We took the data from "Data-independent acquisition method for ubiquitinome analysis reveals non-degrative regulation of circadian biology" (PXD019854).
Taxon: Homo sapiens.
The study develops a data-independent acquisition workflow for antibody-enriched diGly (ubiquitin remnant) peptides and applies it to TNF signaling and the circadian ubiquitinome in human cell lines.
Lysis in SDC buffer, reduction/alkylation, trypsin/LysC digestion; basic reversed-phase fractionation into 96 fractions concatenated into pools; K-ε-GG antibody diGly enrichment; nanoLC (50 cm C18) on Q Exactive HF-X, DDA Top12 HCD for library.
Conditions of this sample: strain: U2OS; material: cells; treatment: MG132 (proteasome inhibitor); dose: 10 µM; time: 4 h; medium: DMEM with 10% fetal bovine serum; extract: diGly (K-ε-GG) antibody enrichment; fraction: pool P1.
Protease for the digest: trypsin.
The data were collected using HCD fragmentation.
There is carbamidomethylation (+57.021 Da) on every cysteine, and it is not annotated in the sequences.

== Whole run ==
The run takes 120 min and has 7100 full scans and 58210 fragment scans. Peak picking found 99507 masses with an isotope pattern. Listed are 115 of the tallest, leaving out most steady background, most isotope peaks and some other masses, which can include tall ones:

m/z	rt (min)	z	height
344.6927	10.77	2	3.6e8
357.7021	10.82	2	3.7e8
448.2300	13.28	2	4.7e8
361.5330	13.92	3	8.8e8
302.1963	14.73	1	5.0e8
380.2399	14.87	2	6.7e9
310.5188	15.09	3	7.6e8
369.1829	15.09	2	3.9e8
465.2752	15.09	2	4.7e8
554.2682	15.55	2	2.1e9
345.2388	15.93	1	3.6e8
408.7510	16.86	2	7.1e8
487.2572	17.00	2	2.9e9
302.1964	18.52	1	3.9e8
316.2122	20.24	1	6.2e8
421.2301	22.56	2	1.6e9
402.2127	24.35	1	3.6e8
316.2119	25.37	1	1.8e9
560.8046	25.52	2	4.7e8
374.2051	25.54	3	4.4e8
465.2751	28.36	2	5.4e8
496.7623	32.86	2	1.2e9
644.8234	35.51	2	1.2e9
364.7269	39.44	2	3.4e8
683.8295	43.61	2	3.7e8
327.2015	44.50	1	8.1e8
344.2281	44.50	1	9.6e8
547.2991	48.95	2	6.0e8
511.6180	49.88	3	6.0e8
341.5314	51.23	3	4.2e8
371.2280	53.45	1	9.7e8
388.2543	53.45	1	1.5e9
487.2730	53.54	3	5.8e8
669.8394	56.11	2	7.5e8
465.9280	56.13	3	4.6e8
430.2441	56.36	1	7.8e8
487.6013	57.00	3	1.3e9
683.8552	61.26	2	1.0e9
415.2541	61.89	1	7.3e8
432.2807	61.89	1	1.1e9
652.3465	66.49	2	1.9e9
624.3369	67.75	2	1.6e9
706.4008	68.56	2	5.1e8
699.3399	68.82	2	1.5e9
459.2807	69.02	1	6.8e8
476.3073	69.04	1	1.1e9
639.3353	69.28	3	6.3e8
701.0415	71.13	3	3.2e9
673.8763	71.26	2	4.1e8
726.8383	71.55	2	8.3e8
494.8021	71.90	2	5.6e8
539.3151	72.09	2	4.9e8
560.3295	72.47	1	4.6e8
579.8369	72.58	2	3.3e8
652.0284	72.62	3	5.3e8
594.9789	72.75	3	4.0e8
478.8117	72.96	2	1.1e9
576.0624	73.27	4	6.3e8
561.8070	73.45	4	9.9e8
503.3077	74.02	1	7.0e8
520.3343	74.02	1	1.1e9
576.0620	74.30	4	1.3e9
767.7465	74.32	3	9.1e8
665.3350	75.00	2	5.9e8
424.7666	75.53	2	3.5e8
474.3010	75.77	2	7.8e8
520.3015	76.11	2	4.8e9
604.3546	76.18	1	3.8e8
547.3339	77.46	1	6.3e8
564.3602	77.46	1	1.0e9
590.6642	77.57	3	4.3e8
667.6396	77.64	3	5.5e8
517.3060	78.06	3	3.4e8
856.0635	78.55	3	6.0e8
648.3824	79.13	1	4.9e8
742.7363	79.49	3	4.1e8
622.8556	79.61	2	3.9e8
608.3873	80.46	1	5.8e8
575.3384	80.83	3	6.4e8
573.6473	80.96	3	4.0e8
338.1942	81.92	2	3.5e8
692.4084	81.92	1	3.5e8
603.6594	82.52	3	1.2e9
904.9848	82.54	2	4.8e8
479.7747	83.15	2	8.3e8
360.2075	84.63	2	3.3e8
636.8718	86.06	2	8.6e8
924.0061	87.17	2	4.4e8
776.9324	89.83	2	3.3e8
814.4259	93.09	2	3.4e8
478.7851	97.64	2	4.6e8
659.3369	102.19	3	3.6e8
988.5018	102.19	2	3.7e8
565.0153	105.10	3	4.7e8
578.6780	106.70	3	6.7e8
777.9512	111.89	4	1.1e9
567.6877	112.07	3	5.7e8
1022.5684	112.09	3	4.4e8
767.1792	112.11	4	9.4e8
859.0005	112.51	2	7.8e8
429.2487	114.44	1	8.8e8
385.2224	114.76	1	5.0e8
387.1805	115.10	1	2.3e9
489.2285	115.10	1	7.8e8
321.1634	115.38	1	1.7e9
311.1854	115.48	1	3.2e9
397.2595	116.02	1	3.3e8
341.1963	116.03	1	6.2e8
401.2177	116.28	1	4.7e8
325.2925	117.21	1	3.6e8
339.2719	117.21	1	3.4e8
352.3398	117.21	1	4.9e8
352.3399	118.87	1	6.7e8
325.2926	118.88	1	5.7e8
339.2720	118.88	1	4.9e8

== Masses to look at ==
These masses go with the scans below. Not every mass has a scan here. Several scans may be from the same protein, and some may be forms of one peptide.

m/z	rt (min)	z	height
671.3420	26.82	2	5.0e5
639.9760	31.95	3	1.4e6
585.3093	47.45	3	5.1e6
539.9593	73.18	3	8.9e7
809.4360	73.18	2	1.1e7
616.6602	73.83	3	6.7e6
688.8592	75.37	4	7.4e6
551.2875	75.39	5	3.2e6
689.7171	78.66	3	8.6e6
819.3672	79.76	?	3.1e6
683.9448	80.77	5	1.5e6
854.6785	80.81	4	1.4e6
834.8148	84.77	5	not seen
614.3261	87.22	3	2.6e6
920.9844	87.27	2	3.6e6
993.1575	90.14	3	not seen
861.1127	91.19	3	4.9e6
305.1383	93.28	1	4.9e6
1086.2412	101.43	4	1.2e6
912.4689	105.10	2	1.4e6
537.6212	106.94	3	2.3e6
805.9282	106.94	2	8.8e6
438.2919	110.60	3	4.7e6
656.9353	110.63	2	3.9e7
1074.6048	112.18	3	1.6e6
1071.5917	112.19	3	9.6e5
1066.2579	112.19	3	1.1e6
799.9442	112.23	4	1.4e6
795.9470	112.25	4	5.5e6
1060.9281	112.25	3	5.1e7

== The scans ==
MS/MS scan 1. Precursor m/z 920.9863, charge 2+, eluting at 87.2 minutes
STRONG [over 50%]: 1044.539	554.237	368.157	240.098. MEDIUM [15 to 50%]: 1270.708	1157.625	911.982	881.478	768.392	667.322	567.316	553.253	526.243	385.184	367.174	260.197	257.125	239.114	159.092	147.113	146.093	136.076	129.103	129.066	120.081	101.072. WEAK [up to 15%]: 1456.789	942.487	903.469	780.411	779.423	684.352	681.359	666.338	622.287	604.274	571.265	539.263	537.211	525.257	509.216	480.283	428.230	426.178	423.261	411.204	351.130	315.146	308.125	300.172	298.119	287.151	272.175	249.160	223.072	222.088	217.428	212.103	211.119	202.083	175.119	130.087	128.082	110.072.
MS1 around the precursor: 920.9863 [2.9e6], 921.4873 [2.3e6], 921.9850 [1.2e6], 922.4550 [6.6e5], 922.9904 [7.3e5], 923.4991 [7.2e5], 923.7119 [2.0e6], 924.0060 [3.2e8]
Annotated peaks: 368.157 -> b3-17, 554.237 -> b4-17, 240.098 -> b2-17, 1044.539 -> y9, 239.114 -> b2-18, 257.125 -> b2, 1157.625 -> y10, 768.392 -> y7, 881.478 -> y8, 101.072 -> a1, 367.174 -> b3-18, 136.076 -> imm Y, 385.184 -> b3, 667.322 -> b5-17, 147.113 -> y1, 1270.708 -> y11, 567.316 -> y5, 129.103 -> y1-18, 260.197 -> y2, 159.092 -> imm W, 911.982 -> p-18^2+, 553.253 -> b4-18, 480.283 -> y4, 681.359 -> y6, 666.338 -> b5-18, 315.146 -> int(QW), 130.087 -> y1-17, 779.423 -> b6-18, 428.230 -> int(QWL), 1456.789 -> y12, 780.411 -> b6-17, 942.487 -> b7-18, 423.261 -> y3, 308.125 -> int(SGY), 287.151 -> int(QW-28), 272.175 -> int(WL-28), 300.172 -> int(WL), 684.352 -> b5, 571.265 -> b4, 202.083 -> int(SN)
Proposed sequence: QQQWLLYLSNSGYLK - 0.99
Protein: Nuclear pore complex protein Nup205 (NUP205, Q92621)

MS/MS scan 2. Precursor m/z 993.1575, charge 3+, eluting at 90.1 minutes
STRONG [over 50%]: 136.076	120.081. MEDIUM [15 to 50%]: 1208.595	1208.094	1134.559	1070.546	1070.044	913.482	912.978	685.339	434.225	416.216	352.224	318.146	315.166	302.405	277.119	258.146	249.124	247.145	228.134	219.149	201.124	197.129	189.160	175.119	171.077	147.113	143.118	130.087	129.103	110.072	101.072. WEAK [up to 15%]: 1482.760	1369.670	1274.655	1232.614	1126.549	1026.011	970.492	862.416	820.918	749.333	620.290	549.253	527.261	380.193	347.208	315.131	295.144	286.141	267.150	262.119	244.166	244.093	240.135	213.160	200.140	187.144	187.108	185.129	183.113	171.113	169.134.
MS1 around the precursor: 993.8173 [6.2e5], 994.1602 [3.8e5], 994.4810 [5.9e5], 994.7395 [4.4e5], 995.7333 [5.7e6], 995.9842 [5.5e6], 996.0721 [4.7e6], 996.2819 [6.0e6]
Annotated peaks: 120.081 -> imm F, 434.225 -> y4, 129.103 -> y1-18, 110.072 -> imm H, 228.134 -> b3, 1208.595 -> y21^2+ isotope, 1070.546 -> y19^2+ isotope, 201.124 -> int(LS), 130.087 -> y1-17, 1134.559 -> y20^2+, 147.113 -> y1, 101.072 -> imm Q, 685.339 -> y11^2+, 913.482 -> y16^2+ isotope, 277.119 -> int(FE), 315.166 -> b4, 1208.094 -> y21^2+, 249.124 -> int(TF), 1070.044 -> y19^2+, 143.118 -> int(GL-28), 912.978 -> y16^2+, 258.146 -> y2-18, 416.216 -> b5, 820.918 -> y14^2+, 315.131 -> int(AQD), 1026.011 -> y18-17^2+, 171.113 -> int(GL), 1369.670 -> y11, 862.416 -> y8, 1232.614 -> y10, 183.113 -> int(LS-18), 620.290 -> y6, 244.093 -> int(QD), 749.333 -> y7, 295.144 -> int(FF), 549.253 -> y5, 200.140 -> a3, 1482.760 -> y12, 185.129 -> int(AL), 267.150 -> int(FF-28), 970.492 -> y17^2+
Proposed sequence: GGLSTFFEAQDALSAIHQK(gg)LEADGTEK - 0.99
Protein: Exocyst complex component 2 (EXOC2, Q96KP1)

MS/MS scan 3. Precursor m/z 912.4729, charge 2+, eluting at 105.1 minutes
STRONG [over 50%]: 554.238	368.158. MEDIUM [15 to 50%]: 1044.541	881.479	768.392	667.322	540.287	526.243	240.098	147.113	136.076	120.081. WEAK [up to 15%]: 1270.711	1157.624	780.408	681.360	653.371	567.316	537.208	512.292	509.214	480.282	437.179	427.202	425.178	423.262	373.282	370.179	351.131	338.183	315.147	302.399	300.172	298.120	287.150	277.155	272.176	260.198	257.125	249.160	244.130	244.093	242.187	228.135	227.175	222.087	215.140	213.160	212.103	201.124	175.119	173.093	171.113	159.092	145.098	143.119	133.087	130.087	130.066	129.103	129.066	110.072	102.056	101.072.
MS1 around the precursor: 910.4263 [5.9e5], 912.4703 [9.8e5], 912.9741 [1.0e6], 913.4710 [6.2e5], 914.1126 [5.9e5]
Against scan 1, the neutral mass is about 17.03 Da lighter. Recurring here: that scan's y4, y5, y6, y7, y8, y9, y10 and y11. Moved by the same mass: that scan's b2 to 240.098, b3 to 368.158, b4 to 554.238, b5 to 667.322.
Annotated peaks: 368.158 -> b3, 554.238 -> b4, 667.322 -> b5, 526.243 -> a4, 240.098 -> b2, 768.392 -> y7, 1044.541 -> y9, 136.076 -> imm Y, 881.479 -> y8, 147.113 -> y1, 260.198 -> y2, 1157.624 -> y10, 159.092 -> imm W, 101.072 -> imm Q, 129.103 -> y1-18, 130.087 -> y1-17, 681.360 -> y6, 567.316 -> y5, 480.282 -> y4, 201.124 -> int(LS), 315.147 -> int(QW), 1270.711 -> y11, 780.408 -> b6, 351.131 -> b3-17, 423.262 -> y3, 257.125 -> int(QQ), 287.150 -> int(QW-28), 227.175 -> int(LL), 249.160 -> int(LY-28), 222.087 -> b2-18, 537.208 -> b4-17, 300.172 -> int(WL), 277.155 -> int(LY), 272.176 -> int(WL-28), 212.103 -> a2, 242.187 -> y2-18
Proposed sequence: (pyro)-QQQWLLYLSNSGYLK - 0.99
Protein: Nuclear pore complex protein Nup205 (NUP205, Q92621)

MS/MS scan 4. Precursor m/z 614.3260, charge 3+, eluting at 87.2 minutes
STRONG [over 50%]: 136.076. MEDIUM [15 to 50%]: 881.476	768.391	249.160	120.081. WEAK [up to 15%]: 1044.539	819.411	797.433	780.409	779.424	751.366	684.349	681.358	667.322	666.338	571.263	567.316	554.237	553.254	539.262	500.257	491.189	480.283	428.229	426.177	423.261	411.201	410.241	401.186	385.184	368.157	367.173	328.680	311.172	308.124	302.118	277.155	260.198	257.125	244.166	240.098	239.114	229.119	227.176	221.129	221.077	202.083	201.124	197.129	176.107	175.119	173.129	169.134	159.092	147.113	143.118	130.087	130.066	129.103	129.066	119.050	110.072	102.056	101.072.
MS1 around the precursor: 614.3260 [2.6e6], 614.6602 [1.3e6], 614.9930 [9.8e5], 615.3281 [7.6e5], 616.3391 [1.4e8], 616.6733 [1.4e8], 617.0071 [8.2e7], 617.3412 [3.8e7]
Same neutral mass as scan 1, at another charge and at about the same time. Recurring here: that scan's y2, y3, y4, y5, y6, y7, y8 and y9.
Annotated peaks: 136.076 -> imm Y, 768.391 -> y7, 249.160 -> int(LY-28), 881.476 -> y8, 368.157 -> b3-17, 684.349 -> b5, 147.113 -> y1, 554.237 -> b4-17, 1044.539 -> y9, 797.433 -> b6, 681.358 -> y6, 129.103 -> y1-18, 130.087 -> y1-17, 260.198 -> y2, 567.316 -> y5, 201.124 -> int(LS), 257.125 -> b2, 571.263 -> b4, 666.338 -> b5-18, 385.184 -> b3, 277.155 -> int(LY), 480.283 -> y4, 667.322 -> b5-17, 240.098 -> b2-17, 173.129 -> int(LS-28), 779.424 -> b6-18, 553.254 -> b4-18, 159.092 -> imm W, 308.124 -> int(SGY), 780.409 -> b6-17, 202.083 -> int(SN), 428.229 -> int(QWL), 101.072 -> a1, 367.173 -> b3-18, 751.366 -> y7-17, 423.261 -> y3, 239.114 -> b2-18, 227.176 -> int(LL)
Proposed sequence: QQQWLLYLSNSGYLK - 0.99
Protein: Nuclear pore complex protein Nup205 (NUP205, Q92621)

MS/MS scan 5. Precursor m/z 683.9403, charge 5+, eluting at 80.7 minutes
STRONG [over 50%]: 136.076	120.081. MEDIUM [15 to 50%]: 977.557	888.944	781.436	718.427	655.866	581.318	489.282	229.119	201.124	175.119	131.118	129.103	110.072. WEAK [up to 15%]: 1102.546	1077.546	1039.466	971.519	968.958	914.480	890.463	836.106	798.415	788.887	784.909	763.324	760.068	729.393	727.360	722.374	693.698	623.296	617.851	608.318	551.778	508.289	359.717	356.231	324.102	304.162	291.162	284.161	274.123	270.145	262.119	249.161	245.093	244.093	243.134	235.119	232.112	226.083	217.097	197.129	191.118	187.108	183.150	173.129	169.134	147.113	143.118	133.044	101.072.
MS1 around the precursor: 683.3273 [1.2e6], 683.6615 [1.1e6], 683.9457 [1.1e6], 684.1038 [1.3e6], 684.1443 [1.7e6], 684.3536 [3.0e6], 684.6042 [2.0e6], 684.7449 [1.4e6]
Annotated peaks: 136.076 -> imm Y, 120.081 -> imm F, 718.427 -> y6, 201.124 -> int(LS), 110.072 -> imm H, 229.119 -> int(DL), 175.119 -> y1, 798.415 -> y19^3+, 133.044 -> imm C(cam), 262.119 -> b2, 890.463 -> y21^3+, 722.374 -> y17^3+, 359.717 -> y6^2+, 1102.546 -> y9, 245.093 -> b2-17, 836.106 -> y20^3+, 101.072 -> imm Q, 551.778 -> y9^2+, 760.068 -> y18^3+, 508.289 -> y4, 784.909 -> y12-17^2+, 173.129 -> int(LS-28), 243.134 -> int(LE), 244.093 -> int(QD), 235.119 -> int(HP), 356.231 -> int(K(gg)I), 729.393 -> y11^2+, 187.108 -> int(VS), 608.318 -> y10^2+
Proposed sequence: FNQDLEYLDLSHNQLQK(gg)ISCHPIVSFR - 0.90
Protein: Toll-like receptor 6 (TLR6, Q9Y2C9)

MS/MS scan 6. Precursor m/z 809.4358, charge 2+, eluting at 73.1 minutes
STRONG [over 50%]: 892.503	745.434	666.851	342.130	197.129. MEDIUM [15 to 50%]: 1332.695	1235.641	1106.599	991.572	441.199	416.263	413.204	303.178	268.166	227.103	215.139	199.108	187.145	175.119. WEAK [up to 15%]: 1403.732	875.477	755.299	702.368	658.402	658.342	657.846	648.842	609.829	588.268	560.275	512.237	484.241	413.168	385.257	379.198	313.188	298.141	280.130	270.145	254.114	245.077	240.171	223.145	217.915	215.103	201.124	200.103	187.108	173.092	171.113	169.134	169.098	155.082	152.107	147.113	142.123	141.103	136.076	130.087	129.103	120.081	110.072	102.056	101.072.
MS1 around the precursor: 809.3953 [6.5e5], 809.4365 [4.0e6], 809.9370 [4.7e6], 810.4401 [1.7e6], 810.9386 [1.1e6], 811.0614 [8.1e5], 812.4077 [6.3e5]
Annotated peaks: 197.129 -> b2-18, 342.130 -> int(PED), 892.503 -> y6, 666.851 -> y10^2+, 745.434 -> y5, 227.103 -> int(PE), 268.166 -> b3-18, 175.119 -> y1, 199.108 -> int(PE-28), 1106.599 -> y8, 991.572 -> y7, 441.199 -> int(PEDV), 303.178 -> y2, 1332.695 -> y10, 187.145 -> a2, 416.263 -> y3, 215.139 -> b2, 1235.641 -> y9, 141.103 -> int(AP-28), 658.402 -> y4, 413.168 -> int(APED), 169.098 -> int(AP), 702.368 -> y11^2+, 120.081 -> imm F, 298.141 -> int(APE), 658.342 -> y10-18^2+ isotope, 657.846 -> y10-18^2+, 588.268 -> int(PEDVF), 270.145 -> int(TAP), 245.077 -> int(ED), 155.082 -> int(TA-18), 1403.732 -> y11, 187.108 -> int(DV-28), 215.103 -> int(DV), 102.056 -> imm E, 101.072 -> imm Q, 875.477 -> y6-17, 173.092 -> int(TA), 280.130 -> int(APE-18)
Proposed sequence: LTAPEDVFSK(gg)LQR - 0.99
Protein: Nuclear pore complex protein Nup205 (NUP205, Q92621)

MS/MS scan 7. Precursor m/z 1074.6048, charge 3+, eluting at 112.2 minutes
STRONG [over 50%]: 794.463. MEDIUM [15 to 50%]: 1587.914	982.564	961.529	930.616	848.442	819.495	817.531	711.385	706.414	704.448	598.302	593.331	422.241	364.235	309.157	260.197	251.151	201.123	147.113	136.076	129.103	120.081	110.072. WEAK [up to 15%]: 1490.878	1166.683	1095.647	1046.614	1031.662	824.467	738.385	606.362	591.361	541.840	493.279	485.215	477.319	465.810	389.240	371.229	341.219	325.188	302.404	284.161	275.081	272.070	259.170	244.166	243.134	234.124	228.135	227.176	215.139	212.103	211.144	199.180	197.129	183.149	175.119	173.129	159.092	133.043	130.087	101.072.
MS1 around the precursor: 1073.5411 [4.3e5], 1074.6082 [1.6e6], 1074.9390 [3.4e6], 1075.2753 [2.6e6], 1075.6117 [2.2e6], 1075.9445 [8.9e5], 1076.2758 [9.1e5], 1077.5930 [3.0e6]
Annotated peaks: 794.463 -> y14^2+, 817.531 -> b7, 120.081 -> imm F, 251.151 -> b2, 704.448 -> b6, 593.331 -> y5, 364.235 -> b3, 129.103 -> y1-18, 930.616 -> b8, 110.072 -> imm H, 136.076 -> imm Y, 260.197 -> y2, 147.113 -> y1, 706.414 -> y6, 982.564 -> y8, 201.123 -> int(SL), 1587.914 -> y14, 309.157 -> int(NPP), 422.241 -> int(PPNL), 819.495 -> y7, 1166.683 -> y10, 591.361 -> b5, 1095.647 -> y9, 130.087 -> y1-17, 228.135 -> int(LN), 243.134 -> int(LE), 371.229 -> y3-18, 341.219 -> int(ILN), 173.129 -> int(SL-28), 133.043 -> imm C(cam), 227.176 -> int(IL), 275.081 -> int(CN), 199.180 -> int(IL-28), 493.279 -> int(PPNLA), 197.129 -> int(IT-18), 389.240 -> y3, 477.319 -> b4, 212.103 -> int(NP), 606.362 -> int(PPNLAL), 465.810 -> b8^2+, 325.188 -> int(PNL), 215.139 -> int(IT), 1031.662 -> b9
Proposed sequence: IHILNLLITSLECNPPNLALYLLGFELK - 0.99
Protein: Nuclear pore complex protein Nup205 (NUP205, Q92621)

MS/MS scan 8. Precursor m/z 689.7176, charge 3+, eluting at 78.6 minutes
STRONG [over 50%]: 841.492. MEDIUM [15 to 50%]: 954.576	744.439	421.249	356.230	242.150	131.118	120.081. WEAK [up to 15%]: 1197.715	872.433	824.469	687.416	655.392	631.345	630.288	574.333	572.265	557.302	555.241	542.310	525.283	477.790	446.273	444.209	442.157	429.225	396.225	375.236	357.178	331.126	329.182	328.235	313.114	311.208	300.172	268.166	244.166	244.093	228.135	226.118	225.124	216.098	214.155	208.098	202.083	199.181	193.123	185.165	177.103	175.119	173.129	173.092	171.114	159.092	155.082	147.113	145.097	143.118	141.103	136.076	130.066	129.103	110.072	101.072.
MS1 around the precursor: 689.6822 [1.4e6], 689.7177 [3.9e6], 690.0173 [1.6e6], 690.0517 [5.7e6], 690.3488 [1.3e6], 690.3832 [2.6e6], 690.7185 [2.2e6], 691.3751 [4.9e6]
Annotated peaks: 841.492 -> y8, 421.249 -> y8^2+, 242.150 -> b2, 954.576 -> y9, 744.439 -> y7, 356.230 -> int(K(gg)L), 155.082 -> int(PG), 444.209 -> b4, 159.092 -> imm W, 542.310 -> int(LWK(gg)), 101.072 -> imm Q, 574.333 -> y5, 175.119 -> y1, 331.126 -> int(QDS), 225.124 -> b2-17, 446.273 -> y4, 216.098 -> int(SQ), 328.235 -> int(K(gg)L-28), 357.178 -> b3, 313.114 -> int(QDS-18), 244.093 -> int(QD), 687.416 -> y6, 268.166 -> int(LPG), 555.241 -> b5-17, 429.225 -> int(WK(gg)), 375.236 -> y3, 329.182 -> a3, 557.302 -> y5-17, 396.225 -> int(PGLQ), 300.172 -> int(LW), 171.114 -> int(GL), 173.092 -> int(AT), 824.469 -> y8-17, 655.392 -> int(LWK(gg)L), 572.265 -> b5, 214.155 -> a2, 143.118 -> int(GL-28), 477.790 -> y9^2+, 145.097 -> int(AT-28)
Proposed sequence: LQDSQLWK(gg)LPGLQATVR - 0.99
Protein: Nuclear pore complex protein Nup205 (NUP205, Q92621)

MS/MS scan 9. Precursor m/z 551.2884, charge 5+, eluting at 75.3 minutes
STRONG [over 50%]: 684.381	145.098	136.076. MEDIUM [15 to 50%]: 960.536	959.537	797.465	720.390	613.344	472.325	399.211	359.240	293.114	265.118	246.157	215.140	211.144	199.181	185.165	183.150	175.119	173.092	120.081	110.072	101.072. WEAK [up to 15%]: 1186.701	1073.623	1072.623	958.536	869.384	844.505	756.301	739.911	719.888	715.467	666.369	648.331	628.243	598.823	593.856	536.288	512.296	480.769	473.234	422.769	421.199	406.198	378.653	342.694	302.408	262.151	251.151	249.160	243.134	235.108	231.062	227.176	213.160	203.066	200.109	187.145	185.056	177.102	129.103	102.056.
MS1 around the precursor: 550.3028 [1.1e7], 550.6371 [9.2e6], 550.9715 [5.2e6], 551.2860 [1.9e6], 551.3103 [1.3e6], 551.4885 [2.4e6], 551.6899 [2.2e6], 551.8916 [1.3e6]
Annotated peaks: 136.076 -> imm Y, 684.381 -> y6, 175.119 -> y1, 960.536 -> y8, 101.072 -> imm Q, 399.211 -> y3, 613.344 -> y5, 110.072 -> imm H, 797.465 -> y7, 262.151 -> y2, 512.296 -> y4, 756.301 -> b6, 342.694 -> y6^2+, 473.234 -> int(TEK(gg)), 480.769 -> y8^2+, 869.384 -> b7, 203.066 -> a2, 200.109 -> y3^2+, 102.056 -> imm E, 231.062 -> b2, 628.243 -> b5, 536.288 -> y9-17^2+, 378.653 -> b6^2+
Proposed sequence: DDM(ox)IHQLPLLTEK(gg)QYIATIHSR - 0.99
Protein: Nuclear pore complex protein Nup205 (NUP205, Q92621)

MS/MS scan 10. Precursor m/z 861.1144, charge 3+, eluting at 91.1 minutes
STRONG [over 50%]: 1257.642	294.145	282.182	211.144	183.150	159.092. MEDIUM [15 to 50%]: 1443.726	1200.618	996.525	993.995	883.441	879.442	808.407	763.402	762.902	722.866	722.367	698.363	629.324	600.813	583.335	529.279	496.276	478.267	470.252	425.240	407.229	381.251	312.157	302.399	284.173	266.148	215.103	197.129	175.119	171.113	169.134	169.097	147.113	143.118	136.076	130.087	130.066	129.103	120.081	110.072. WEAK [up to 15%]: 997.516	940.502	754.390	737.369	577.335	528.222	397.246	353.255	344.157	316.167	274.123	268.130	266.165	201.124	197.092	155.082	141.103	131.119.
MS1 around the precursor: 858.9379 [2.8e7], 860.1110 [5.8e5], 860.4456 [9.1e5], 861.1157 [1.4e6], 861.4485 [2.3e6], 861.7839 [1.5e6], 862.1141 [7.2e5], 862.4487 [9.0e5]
Annotated peaks: 183.150 -> int(PL-28), 282.182 -> int(PLA), 159.092 -> imm W, 211.144 -> int(PL), 1257.642 -> y9, 294.145 -> b3-18, 110.072 -> imm H, 629.324 -> y9^2+, 600.813 -> y8^2+, 312.157 -> b3, 136.076 -> imm Y, 1200.618 -> y8, 1443.726 -> y10, 284.173 -> y2, 425.240 -> b4, 215.103 -> b2, 147.113 -> y1, 478.267 -> b5-18, 496.276 -> b5, 381.251 -> int(PLAV), 470.252 -> y3, 129.103 -> y1-18, 583.335 -> y4, 407.229 -> b4-18, 722.866 -> y10^2+ isotope, 722.367 -> y10^2+, 130.087 -> y1-17, 171.113 -> int(AV), 698.363 -> y5, 993.995 -> y16^2+, 143.118 -> int(AV-28), 344.157 -> int(NSAA), 201.124 -> int(SL), 940.502 -> y6, 397.246 -> a4, 197.092 -> b2-18, 155.082 -> int(GP), 577.335 -> b6-18
Proposed sequence: (ac)-ATPLAVNSAASLWGPYK(gg)DIWHK - 0.99
Protein: Nuclear pore complex protein Nup205 (NUP205, Q92621)

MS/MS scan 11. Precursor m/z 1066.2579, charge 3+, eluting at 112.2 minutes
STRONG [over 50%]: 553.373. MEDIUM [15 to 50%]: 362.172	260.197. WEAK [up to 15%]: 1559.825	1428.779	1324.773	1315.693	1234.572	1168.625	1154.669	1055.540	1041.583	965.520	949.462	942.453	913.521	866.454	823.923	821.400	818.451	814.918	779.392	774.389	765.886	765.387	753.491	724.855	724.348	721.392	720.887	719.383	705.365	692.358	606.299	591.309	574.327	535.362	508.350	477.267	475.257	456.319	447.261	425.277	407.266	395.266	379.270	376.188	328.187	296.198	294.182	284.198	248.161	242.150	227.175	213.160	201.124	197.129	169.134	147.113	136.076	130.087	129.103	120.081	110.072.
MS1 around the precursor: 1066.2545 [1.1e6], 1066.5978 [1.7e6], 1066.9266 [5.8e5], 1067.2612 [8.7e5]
Annotated peaks: 553.373 -> y5, 260.197 -> y2, 197.129 -> int(PV), 296.198 -> int(PVV), 147.113 -> y1, 294.182 -> int(PPV), 456.319 -> y4, 407.266 -> int(IPPV), 129.103 -> y1-18, 774.389 -> b13^2+, 823.923 -> b14^2+, 169.134 -> int(PV-28), 395.266 -> int(PVVV), 913.521 -> y8, 965.520 -> b17^2+, 130.087 -> y1-17, 724.855 -> b12^2+, 242.150 -> int(LQ), 1041.583 -> y9, 284.198 -> int(ILG), 765.886 -> b13-18^2+ isotope, 814.918 -> b14-18^2+, 213.160 -> int(VI), 1324.773 -> y12, 508.350 -> int(PVVVI), 1154.669 -> y10, 765.387 -> b13-18^2+, 1234.572 -> b10-18, 753.491 -> y7, 110.072 -> imm H, 227.175 -> int(IL), 201.124 -> int(SI), 821.400 -> b7, 724.348 -> b6, 949.462 -> b8
Proposed sequence: LALCEHPQW(ox)TPVVVILGLLQCSIPPVLK - 0.70; or other - 0.30
Protein: Nuclear pore complex protein Nup205 (NUP205, Q92621), if the peptide is right

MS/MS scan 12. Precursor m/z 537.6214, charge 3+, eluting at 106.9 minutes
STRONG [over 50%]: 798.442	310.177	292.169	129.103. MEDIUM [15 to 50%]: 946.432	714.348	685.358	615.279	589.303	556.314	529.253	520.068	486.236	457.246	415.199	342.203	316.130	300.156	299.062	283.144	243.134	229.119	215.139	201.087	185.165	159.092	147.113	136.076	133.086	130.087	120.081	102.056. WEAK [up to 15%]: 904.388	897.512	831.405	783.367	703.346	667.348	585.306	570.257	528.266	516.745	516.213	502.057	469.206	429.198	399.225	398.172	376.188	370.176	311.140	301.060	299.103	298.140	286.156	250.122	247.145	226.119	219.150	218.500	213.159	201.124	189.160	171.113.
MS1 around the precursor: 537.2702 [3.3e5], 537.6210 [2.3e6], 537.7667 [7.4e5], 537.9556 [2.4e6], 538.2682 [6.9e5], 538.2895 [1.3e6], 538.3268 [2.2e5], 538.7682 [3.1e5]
Annotated peaks: 129.103 -> y1-18, 310.177 -> y2, 798.442 -> y6, 685.358 -> y5, 457.246 -> y3, 316.130 -> b2, 147.113 -> y1, 243.134 -> int(LE), 556.314 -> y4, 342.203 -> int(VLE), 300.156 -> int(EVA), 120.081 -> imm F, 130.087 -> y1-17, 415.199 -> b3, 159.092 -> imm W, 615.279 -> b5, 229.119 -> int(EV), 136.076 -> imm Y, 486.236 -> b4, 714.348 -> b6, 215.139 -> int(LE-28), 185.165 -> int(VL-28), 102.056 -> imm E, 201.087 -> int(AE), 283.144 -> int(FY-28), 247.145 -> int(VF), 201.124 -> int(EV-28), 171.113 -> int(VA), 376.188 -> int(EVF), 213.159 -> int(VL), 399.225 -> int(VAEV), 429.198 -> int(EVAE), 667.348 -> y5-18, 897.512 -> y7, 219.150 -> int(VF-28), 311.140 -> int(FY)
Proposed sequence: WEVAEVVLEVFYK - 0.99
Protein: Nuclear pore complex protein Nup205 (NUP205, Q92621)

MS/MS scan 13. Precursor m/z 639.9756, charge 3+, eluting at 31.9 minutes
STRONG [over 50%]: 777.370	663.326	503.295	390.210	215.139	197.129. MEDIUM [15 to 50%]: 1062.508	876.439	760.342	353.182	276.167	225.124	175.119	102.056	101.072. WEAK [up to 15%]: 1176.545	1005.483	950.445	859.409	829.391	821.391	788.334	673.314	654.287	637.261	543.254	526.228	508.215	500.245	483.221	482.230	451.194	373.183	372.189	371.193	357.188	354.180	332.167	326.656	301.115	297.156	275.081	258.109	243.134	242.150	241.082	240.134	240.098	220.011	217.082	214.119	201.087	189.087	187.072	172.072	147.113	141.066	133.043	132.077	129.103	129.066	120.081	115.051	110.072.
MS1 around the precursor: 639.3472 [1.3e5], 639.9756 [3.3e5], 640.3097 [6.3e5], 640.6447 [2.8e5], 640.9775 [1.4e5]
Annotated peaks: 777.370 -> y6, 215.139 -> a2, 663.326 -> y5, 390.210 -> y3, 503.295 -> y4, 353.182 -> b3-18, 101.072 -> imm Q, 876.439 -> y7, 225.124 -> b2-18, 175.119 -> y1, 102.056 -> a1, 760.342 -> y6-17, 276.167 -> y2, 1062.508 -> y9, 258.109 -> int(QE), 243.134 -> b2, 242.150 -> int(LQ), 829.391 -> y13-18^2+, 187.072 -> int(GE), 1176.545 -> y10, 500.245 -> int(QEK(gg)), 133.043 -> imm C(cam), 214.119 -> int(VN), 172.072 -> int(NG), 543.254 -> int(EK(gg)NG), 373.183 -> y3-17, 275.081 -> int(NC), 482.230 -> b4-18, 1005.483 -> y8, 372.189 -> int(EK(gg)), 332.167 -> y5^2+, 371.193 -> b3, 357.188 -> int(K(gg)N), 859.409 -> y7-17, 301.115 -> int(NGE), 354.180 -> int(EK(gg)-18), 240.098 -> int(QE-18)
Proposed sequence: ELQEK(gg)NGEVNCLNTR - 0.99
Protein: E3 SUMO-protein ligase KIAA1586 (KIAA1586, Q9HCI6)

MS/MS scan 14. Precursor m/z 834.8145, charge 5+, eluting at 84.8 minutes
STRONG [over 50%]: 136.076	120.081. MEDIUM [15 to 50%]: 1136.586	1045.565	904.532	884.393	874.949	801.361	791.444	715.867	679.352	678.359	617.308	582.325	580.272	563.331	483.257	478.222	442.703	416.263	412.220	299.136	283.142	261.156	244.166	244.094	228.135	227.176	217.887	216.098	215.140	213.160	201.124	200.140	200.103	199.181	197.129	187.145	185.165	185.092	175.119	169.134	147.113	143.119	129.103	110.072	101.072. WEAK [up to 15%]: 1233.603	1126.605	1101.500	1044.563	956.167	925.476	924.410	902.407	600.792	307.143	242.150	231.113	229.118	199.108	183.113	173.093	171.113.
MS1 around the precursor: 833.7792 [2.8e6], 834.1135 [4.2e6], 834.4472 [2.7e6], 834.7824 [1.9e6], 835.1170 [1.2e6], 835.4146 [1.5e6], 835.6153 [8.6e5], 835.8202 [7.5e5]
Annotated peaks: none made
Proposed sequence: not identified

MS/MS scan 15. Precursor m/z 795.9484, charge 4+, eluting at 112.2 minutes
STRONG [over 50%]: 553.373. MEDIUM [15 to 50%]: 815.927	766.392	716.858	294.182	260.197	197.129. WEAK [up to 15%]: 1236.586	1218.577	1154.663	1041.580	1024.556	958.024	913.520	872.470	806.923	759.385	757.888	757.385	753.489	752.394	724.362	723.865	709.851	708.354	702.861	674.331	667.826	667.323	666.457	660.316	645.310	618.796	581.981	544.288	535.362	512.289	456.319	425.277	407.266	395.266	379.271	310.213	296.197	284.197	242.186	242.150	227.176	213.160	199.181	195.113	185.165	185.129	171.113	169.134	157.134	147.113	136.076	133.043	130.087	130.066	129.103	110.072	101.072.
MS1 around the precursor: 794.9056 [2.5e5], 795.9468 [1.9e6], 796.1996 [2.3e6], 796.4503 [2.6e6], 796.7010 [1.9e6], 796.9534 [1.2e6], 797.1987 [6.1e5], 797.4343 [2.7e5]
Annotated peaks: 553.373 -> y5, 766.392 -> b13^2+, 815.927 -> b14^2+, 260.197 -> y2, 716.858 -> b12^2+, 294.182 -> int(PPV), 197.129 -> int(PV), 296.197 -> int(PVV), 147.113 -> y1, 407.266 -> int(IPPV), 169.134 -> int(PV-28), 185.129 -> b2, 284.197 -> int(ILG), 913.520 -> y8, 242.150 -> int(LQ), 456.319 -> y4, 157.134 -> a2, 1236.586 -> b10, 753.489 -> y7, 129.103 -> y1-18, 1041.580 -> y9, 667.826 -> b11^2+ isotope, 667.323 -> b11^2+, 395.266 -> int(PVVV), 130.087 -> y1-17, 618.796 -> b10^2+, 666.457 -> y6, 872.470 -> b15^2+, 227.176 -> int(IL), 199.181 -> int(IL-28), 1024.556 -> y9-17, 757.888 -> b13-18^2+ isotope, 757.385 -> b13-18^2+, 512.289 -> y9-18^2+, 133.043 -> imm C(cam), 101.072 -> imm Q, 310.213 -> int(PVL), 195.113 -> int(PP), 1218.577 -> b10-18, 1154.663 -> y10, 242.186 -> y2-18, 213.160 -> int(VI), 171.113 -> int(LG), 806.923 -> b14-18^2+, 185.165 -> int(VI-28), 110.072 -> imm H
Proposed sequence: LALCEHPQWTPVVVILGLLQCSIPPVLK - 0.99
Protein: Nuclear pore complex protein Nup205 (NUP205, Q92621)

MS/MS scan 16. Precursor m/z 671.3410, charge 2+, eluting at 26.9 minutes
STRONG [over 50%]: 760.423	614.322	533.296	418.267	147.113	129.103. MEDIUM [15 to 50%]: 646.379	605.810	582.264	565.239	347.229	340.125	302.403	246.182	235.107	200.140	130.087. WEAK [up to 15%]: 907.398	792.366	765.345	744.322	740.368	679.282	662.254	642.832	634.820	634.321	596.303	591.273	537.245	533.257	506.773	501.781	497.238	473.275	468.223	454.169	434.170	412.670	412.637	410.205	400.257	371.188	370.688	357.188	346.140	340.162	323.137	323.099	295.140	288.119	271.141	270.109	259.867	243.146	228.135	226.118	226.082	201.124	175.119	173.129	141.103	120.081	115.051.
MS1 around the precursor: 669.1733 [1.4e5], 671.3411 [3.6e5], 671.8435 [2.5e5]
Annotated peaks: 147.113 -> y1, 760.423 -> y7, 533.296 -> y5, 418.267 -> y4, 129.103 -> y1-18, 646.379 -> y6, 246.182 -> y2, 347.229 -> y3, 130.087 -> y1-17, 582.264 -> b4, 340.125 -> b3, 565.239 -> b4-17, 200.140 -> int(NI-28), 400.257 -> y4-18, 228.135 -> int(NI), 270.109 -> int(DAT-18), 173.129 -> int(TV-28), 679.282 -> b5-17, 792.366 -> b6-17, 323.099 -> b3-17, 501.781 -> y8^2+, 288.119 -> int(DAT), 226.082 -> b2, 907.398 -> b7-17, 357.188 -> int(NK(gg)), 201.124 -> int(TV)
Proposed sequence: (pyro)-QNNK(gg)NIDATVK - 0.99
Protein: E3 SUMO-protein ligase KIAA1586 (KIAA1586, Q9HCI6)

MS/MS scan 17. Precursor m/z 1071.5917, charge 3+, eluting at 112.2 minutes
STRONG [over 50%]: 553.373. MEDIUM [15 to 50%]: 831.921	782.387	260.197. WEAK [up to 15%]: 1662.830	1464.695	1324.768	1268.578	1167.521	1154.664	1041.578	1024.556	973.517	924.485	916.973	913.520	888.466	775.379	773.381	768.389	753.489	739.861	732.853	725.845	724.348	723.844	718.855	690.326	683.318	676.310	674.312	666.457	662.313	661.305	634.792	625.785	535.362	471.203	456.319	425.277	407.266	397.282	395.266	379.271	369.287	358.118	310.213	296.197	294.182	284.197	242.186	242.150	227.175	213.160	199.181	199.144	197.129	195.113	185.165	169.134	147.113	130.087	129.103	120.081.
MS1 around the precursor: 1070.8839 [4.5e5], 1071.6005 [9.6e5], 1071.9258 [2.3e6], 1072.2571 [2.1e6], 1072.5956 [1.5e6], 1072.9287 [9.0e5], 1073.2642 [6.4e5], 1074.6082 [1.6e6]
Against scan 15, the neutral mass is about 31.99 Da heavier. Recurring here: scan 15's y2, y4, y5, y6, y7, y8, y9 and y10. Shifted by that mass, divided by the ion's charge: scan 15's b10 to 1268.578, b10^2+ to 634.792, b11^2+ to 683.318, b12^2+ to 732.853, b13^2+ to 782.387.
Annotated peaks: 553.373 -> y5, 782.387 -> b13^2+, 260.197 -> y2, 831.921 -> b14^2+, 732.853 -> b12^2+, 294.182 -> int(PPV), 407.266 -> int(IPPV), 456.319 -> y4, 147.113 -> y1, 197.129 -> int(PV), 913.520 -> y8, 296.197 -> int(PVV), 129.103 -> y1-18, 169.134 -> int(PV-28), 284.197 -> int(ILG), 1041.578 -> y9, 1324.768 -> y12, 724.348 -> b6, 1268.578 -> b10, 683.318 -> b11^2+, 242.150 -> int(LQ), 130.087 -> y1-17, 634.792 -> b10^2+, 888.466 -> b15^2+, 666.457 -> y6, 753.489 -> y7, 1154.664 -> y10, 973.517 -> b17^2+, 395.266 -> int(PVVV), 1024.556 -> y9-17, 242.186 -> y2-18, 310.213 -> int(PVL), 773.381 -> b13-18^2+, 213.160 -> int(VI), 397.282 -> int(ILGL), 227.175 -> int(IL), 195.113 -> int(PP), 723.844 -> b12-18^2+, 1167.521 -> b9, 185.165 -> int(VI-28), 1662.830 -> b14, 199.144 -> int(VV), 674.312 -> b11-18^2+, 625.785 -> b10-18^2+, 1464.695 -> b12, 199.181 -> int(IL-28)
Proposed sequence: LALCEHPQW(diox)TPVVVILGLLQCSIPPVLK - 0.85; or other - 0.15
Protein: Nuclear pore complex protein Nup205 (NUP205, Q92621)

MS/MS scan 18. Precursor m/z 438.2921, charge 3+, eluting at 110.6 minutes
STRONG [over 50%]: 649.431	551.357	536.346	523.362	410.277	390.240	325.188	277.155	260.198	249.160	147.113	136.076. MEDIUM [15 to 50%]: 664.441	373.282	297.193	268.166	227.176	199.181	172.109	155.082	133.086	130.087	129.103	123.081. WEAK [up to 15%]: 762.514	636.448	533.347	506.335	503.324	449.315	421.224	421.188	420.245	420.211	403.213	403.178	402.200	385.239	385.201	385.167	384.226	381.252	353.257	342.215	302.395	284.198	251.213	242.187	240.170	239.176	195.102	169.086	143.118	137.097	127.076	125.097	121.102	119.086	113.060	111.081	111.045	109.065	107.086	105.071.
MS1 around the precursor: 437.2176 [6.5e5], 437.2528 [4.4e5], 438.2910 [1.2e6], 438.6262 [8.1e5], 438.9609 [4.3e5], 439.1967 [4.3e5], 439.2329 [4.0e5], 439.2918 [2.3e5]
Annotated peaks: 277.155 -> int(IY), 536.346 -> y4, 260.198 -> y2, 551.357 -> b6, 649.431 -> y5, 523.362 -> a6, 136.076 -> imm Y, 390.240 -> int(IIY), 249.160 -> int(IY-28), 147.113 -> y1, 325.188 -> int(PGLG), 373.282 -> y3, 129.103 -> y1-18, 268.166 -> b3, 199.181 -> int(II-28), 155.082 -> int(PG), 130.087 -> y1-17, 664.441 -> b7, 227.176 -> int(II), 533.347 -> b6-18, 242.187 -> y2-18, 636.448 -> a7, 284.198 -> int(LGI), 762.514 -> y6, 240.170 -> a3, 503.324 -> int(IIIY), 353.257 -> a4, 381.252 -> b4
Proposed sequence: LPGLGIIIYLLK - 0.99
Protein: Nuclear pore complex protein Nup205 (NUP205, Q92621)

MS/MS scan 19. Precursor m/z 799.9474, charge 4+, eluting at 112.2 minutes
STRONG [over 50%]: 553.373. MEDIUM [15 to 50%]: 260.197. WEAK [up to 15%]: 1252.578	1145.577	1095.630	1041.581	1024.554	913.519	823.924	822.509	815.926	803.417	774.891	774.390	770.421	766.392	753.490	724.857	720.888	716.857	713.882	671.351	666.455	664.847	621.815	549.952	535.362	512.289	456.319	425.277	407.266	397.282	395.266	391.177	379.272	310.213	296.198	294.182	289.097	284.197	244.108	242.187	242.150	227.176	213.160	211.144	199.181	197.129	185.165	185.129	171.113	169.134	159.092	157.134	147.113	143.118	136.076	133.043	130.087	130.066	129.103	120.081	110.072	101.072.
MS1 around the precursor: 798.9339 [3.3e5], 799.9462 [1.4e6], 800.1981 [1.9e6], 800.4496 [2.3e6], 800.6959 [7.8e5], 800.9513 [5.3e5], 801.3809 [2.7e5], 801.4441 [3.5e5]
Annotated peaks: 553.373 -> y5, 260.197 -> y2, 294.182 -> int(PPV), 197.129 -> int(PV), 774.891 -> b13^2+ isotope, 774.390 -> b13^2+, 147.113 -> y1, 407.266 -> int(IPPV), 296.198 -> int(PVV), 456.319 -> y4, 242.150 -> int(LQ), 823.924 -> b14^2+, 284.197 -> int(ILG), 913.519 -> y8, 129.103 -> y1-18, 724.857 -> b12^2+, 169.134 -> int(PV-28), 185.129 -> b2, 157.134 -> a2, 753.490 -> y7, 130.087 -> y1-17, 395.266 -> int(PVVV), 199.181 -> int(IL-28), 1041.581 -> y9, 227.176 -> int(IL), 242.187 -> y2-18, 666.455 -> y6, 213.160 -> int(VI), 101.072 -> imm Q, 185.165 -> int(VI-28), 143.118 -> int(LG-28), 110.072 -> imm H, 310.213 -> int(PVL), 1024.554 -> y9-17, 159.092 -> imm W, 133.043 -> imm C(cam), 211.144 -> int(IP), 171.113 -> int(LG), 512.289 -> y9-18^2+, 397.282 -> int(ILGL), 1252.578 -> b10, 289.097 -> int(QC)
Proposed sequence: LALCEHPQW(ox)TPVVVILGLLQCSIPPVLK - 0.30; or other - 0.70
Protein: Nuclear pore complex protein Nup205 (NUP205, Q92621), if the peptide is right

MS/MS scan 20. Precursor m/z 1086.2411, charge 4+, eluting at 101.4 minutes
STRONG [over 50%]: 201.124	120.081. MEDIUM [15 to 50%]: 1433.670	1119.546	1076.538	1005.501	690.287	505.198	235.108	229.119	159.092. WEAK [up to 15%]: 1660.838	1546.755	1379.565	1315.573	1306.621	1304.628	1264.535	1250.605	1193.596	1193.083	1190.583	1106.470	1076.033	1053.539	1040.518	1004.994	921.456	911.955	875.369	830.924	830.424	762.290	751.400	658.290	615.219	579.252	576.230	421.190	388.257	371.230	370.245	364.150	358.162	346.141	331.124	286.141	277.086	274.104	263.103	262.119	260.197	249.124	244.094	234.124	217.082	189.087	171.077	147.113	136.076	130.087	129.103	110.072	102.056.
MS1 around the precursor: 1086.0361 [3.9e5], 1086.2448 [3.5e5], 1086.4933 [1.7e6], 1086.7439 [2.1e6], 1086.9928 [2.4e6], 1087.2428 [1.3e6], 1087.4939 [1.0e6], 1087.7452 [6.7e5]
Annotated peaks: 120.081 -> imm F, 201.124 -> a2, 229.119 -> b2, 1119.546 -> y19^2+, 159.092 -> imm W, 690.287 -> b12^2+, 1433.670 -> y12, 1005.501 -> y16^2+ isotope, 1076.538 -> y18^2+ isotope, 235.108 -> int(FS), 505.198 -> b4, 217.082 -> int(SE), 147.113 -> y1, 1004.994 -> y16^2+, 911.955 -> y15^2+, 171.077 -> int(TS-18), 358.162 -> b3, 1040.518 -> y17^2+, 1546.755 -> y13, 1379.565 -> b12, 1190.583 -> y10, 277.086 -> int(EM(ox)), 388.257 -> y3, 1304.628 -> y11, 263.103 -> int(DF), 129.103 -> y1-18, 1076.033 -> y18^2+, 346.141 -> int(DFT-18), 260.197 -> y2, 262.119 -> int(NF), 136.076 -> imm Y, 830.924 -> y14^2+ isotope, 1315.573 -> b12-64, 234.124 -> int(NF-28), 189.087 -> int(TS), 331.124 -> int(SEN), 249.124 -> int(FT), 1106.470 -> b9, 274.104 -> int(SAD), 102.056 -> imm E, 830.424 -> y14^2+, 751.400 -> y6, 371.230 -> y3-17, 110.072 -> imm H, 364.150 -> int(DFT), 130.087 -> y1-17, 1264.535 -> b11, 244.094 -> int(EN), 421.190 -> int(AWY), 1193.083 -> y20^2+, 370.245 -> y3-18
Proposed sequence: DLEM(ox)LFHGM(ox)SADFTSENFSAAWYLIENHSNTSFEQLK - 0.99
Protein: Exocyst complex component 2 (EXOC2, Q96KP1)

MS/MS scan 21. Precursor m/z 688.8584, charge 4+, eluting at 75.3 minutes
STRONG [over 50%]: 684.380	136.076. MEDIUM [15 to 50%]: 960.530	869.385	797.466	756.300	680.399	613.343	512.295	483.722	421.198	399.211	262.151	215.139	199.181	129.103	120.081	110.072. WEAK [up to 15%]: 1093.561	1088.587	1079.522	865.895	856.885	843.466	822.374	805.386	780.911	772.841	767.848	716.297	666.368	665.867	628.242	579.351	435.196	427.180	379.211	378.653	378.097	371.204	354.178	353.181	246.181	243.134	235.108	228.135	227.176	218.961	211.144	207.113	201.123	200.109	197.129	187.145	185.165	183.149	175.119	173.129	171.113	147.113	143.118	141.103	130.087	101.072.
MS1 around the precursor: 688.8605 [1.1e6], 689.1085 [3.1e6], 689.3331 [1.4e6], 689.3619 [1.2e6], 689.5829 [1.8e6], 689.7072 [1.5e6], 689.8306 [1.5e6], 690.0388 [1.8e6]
Same neutral mass as scan 9, in a different charge state and at about the same time. Recurring here: that scan's y2, y3, y3^2+, y4, y5, y6, y7 and y8.
Annotated peaks: 136.076 -> imm Y, 684.380 -> y6, 613.343 -> y5, 399.211 -> y3, 869.385 -> b7, 110.072 -> imm H, 797.466 -> y7, 215.139 -> int(LT), 199.181 -> int(LL-28), 512.295 -> y4, 756.300 -> b6, 262.151 -> y2, 483.722 -> b8^2+, 960.530 -> y8, 175.119 -> y1, 183.149 -> int(LP-28), 197.129 -> int(LT-18), 666.368 -> y10^2+ isotope, 1079.522 -> b9, 227.176 -> int(LL), 101.072 -> imm Q, 211.144 -> int(LP), 1088.587 -> y9, 187.145 -> int(LT-28), 378.097 -> b3, 780.911 -> y12^2+, 200.109 -> y3^2+, 371.204 -> int(K(gg)Q), 665.867 -> y10^2+, 805.386 -> b7-64, 378.653 -> b6^2+, 435.196 -> b7^2+, 379.211 -> int(IHQ), 628.242 -> b5
Proposed sequence: DDM(ox)IHQLPLLTEK(gg)QYIATIHSR - 0.99
Protein: Nuclear pore complex protein Nup205 (NUP205, Q92621)
Probably mixed in: EIQAM(ox)SQCHHPNIVSYYTSFVVK [z=4] - 147.113 -> y1, 243.134 -> b2, 246.181 -> y2, 579.351 -> y5, 680.399 -> y6, 843.466 -> y7, 1093.561 -> y9

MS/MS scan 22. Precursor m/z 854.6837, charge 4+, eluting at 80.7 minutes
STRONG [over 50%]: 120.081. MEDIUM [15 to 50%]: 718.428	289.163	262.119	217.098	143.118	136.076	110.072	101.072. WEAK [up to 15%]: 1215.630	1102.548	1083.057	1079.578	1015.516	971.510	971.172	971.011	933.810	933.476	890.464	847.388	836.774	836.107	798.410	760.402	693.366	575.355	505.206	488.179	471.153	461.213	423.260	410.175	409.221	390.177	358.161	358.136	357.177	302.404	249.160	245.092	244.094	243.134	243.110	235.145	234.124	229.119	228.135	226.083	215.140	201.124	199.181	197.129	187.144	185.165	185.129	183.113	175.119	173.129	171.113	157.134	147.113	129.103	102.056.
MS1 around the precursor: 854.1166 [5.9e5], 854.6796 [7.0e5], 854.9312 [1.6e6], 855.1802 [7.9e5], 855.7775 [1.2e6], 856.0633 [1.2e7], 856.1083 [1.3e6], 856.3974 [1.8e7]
Same neutral mass as scan 5, in a different charge state and at about the same time. The peaks in common include that scan's b2, y1, y6, y9, y19^3+, y20^3+ and y21^3+.
Annotated peaks: 120.081 -> imm F, 718.428 -> y6, 136.076 -> imm Y, 110.072 -> imm H, 262.119 -> b2, 101.072 -> imm Q, 175.119 -> y1, 1102.548 -> y9, 245.092 -> b2-17, 933.810 -> y22^3+ isotope, 201.124 -> int(LS), 971.510 -> y23^3+ isotope, 229.119 -> int(DL), 409.221 -> y3, 243.110 -> int(NQ), 244.094 -> int(QD), 1083.057 -> y17^2+, 243.134 -> int(LE), 488.179 -> b4-17, 357.177 -> int(QDL), 173.129 -> int(LS-28), 798.410 -> y19^3+, 890.464 -> y21^3+, 215.140 -> int(LE-28), 933.476 -> y22^3+, 836.107 -> y20^3+, 358.136 -> int(NQD), 505.206 -> b4, 971.011 -> y15^2+, 234.124 -> a2, 358.161 -> int(DLE), 1215.630 -> y10, 102.056 -> imm E, 693.366 -> y16^3+, 183.113 -> int(LS-18), 971.172 -> y23^3+, 390.177 -> b3, 1015.516 -> y8
Proposed sequence: FNQDLEYLDLSHNQLQK(gg)ISCHPIVSFR - 0.90
Protein: Toll-like receptor 6 (TLR6, Q9Y2C9)

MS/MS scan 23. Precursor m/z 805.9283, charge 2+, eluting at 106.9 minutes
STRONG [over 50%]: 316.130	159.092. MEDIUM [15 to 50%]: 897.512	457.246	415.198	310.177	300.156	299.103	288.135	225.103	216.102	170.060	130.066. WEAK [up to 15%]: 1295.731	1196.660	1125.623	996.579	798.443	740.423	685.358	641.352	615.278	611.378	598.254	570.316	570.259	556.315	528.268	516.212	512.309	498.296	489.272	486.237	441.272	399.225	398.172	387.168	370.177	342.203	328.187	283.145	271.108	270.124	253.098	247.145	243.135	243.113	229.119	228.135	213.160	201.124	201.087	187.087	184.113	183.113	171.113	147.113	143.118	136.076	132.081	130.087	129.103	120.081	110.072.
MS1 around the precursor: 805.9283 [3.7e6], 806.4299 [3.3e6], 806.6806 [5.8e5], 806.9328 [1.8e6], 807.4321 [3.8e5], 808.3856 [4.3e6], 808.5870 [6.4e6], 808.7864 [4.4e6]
Same neutral mass as scan 12, at another charge and at about the same time. The peaks in common include that scan's b5, y1, y2, y3, y4, y5, y6 and y7.
Annotated peaks: 316.130 -> b2, 159.092 -> imm W, 288.135 -> a2, 457.246 -> y3, 300.156 -> int(EVA), 415.198 -> b3, 310.177 -> y2, 897.512 -> y7, 136.076 -> imm Y, 556.315 -> y4, 342.203 -> int(VLE), 798.443 -> y6, 1196.660 -> y10, 996.579 -> y8, 147.113 -> y1, 1295.731 -> y11, 120.081 -> imm F, 441.272 -> int(EVVL), 685.358 -> y5, 399.225 -> int(VAEV), 1125.623 -> y9, 129.103 -> y1-18, 201.087 -> int(AE), 171.113 -> int(VA), 229.119 -> int(EV), 130.087 -> y1-17, 243.135 -> int(LE), 201.124 -> int(EV-28), 213.160 -> int(VL), 143.118 -> int(VA-28), 486.237 -> b4, 328.187 -> int(EVV), 615.278 -> b5, 247.145 -> int(VF), 489.272 -> int(LEVF)
Proposed sequence: WEVAEVVLEVFYK - 0.99
Protein: Nuclear pore complex protein Nup205 (NUP205, Q92621)

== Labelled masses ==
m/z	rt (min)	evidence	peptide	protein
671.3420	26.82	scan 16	(pyro)-QNNK(gg)NIDATVK	KIAA1586
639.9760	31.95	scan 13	ELQEK(gg)NGEVNCLNTR	KIAA1586
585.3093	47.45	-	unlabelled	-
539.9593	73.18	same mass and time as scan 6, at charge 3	LTAPEDVFSK(gg)LQR	NUP205
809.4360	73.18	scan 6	LTAPEDVFSK(gg)LQR	NUP205
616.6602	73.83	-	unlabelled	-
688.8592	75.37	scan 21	DDM(ox)IHQLPLLTEK(gg)QYIATIHSR	NUP205
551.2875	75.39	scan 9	DDM(ox)IHQLPLLTEK(gg)QYIATIHSR	NUP205
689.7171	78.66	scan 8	LQDSQLWK(gg)LPGLQATVR	NUP205
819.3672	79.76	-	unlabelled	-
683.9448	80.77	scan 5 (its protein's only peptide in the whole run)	FNQDLEYLDLSHNQLQK(gg)ISCHPIVSFR	TLR6 (rests on one peptide)
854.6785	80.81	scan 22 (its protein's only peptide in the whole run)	FNQDLEYLDLSHNQLQK(gg)ISCHPIVSFR	TLR6 (rests on one peptide)
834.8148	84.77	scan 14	unlabelled	-
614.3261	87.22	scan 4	QQQWLLYLSNSGYLK	NUP205
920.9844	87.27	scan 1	QQQWLLYLSNSGYLK	NUP205
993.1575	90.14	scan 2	GGLSTFFEAQDALSAIHQK(gg)LEADGTEK	EXOC2
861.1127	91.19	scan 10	(ac)-ATPLAVNSAASLWGPYK(gg)DIWHK	NUP205
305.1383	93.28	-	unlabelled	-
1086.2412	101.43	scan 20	DLEM(ox)LFHGM(ox)SADFTSENFSAAWYLIENHSNTSFEQLK	EXOC2
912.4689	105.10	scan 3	(pyro)-QQQWLLYLSNSGYLK	NUP205
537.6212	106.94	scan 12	WEVAEVVLEVFYK	NUP205
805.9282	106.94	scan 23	WEVAEVVLEVFYK	NUP205
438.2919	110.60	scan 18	LPGLGIIIYLLK	NUP205
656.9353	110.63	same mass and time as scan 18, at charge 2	LPGLGIIIYLLK	NUP205
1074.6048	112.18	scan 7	IHILNLLITSLECNPPNLALYLLGFELK	NUP205
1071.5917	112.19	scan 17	LALCEHPQW(diox)TPVVVILGLLQCSIPPVLK	NUP205
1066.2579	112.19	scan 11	LALCEHPQW(ox)TPVVVILGLLQCSIPPVLK (uncertain)	NUP205, if the peptide is right
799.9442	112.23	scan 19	LALCEHPQW(ox)TPVVVILGLLQCSIPPVLK (only a guess)	NUP205, if the peptide is right
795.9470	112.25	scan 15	LALCEHPQWTPVVVILGLLQCSIPPVLK	NUP205
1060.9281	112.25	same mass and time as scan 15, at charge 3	LALCEHPQWTPVVVILGLLQCSIPPVLK	NUP205

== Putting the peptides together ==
- Scans 1, 3, 4, 6, 7, 8, 9, 10, 12, 15, 17, 18, 21 and 23: 9 peptides of Nuclear pore complex protein Nup205 (NUP205, Q92621). These scans cover residues 2-23, 292-330, 616-643, 759-771, 985-1012, 1452-1464, 1509-1523 and 1809-1820 of its 2012 residues. Scans 11 and 19 may belong here too.
- Scans 2 and 20: 2 peptides of Exocyst complex component 2 (EXOC2, Q96KP1). These scans cover residues 148-184 and 207-233 of its 924 residues.
- Scans 13 and 16: 2 peptides of E3 SUMO-protein ligase KIAA1586 (KIAA1586, Q9HCI6). These scans cover residues 238-248 and 271-285 of its 787 residues.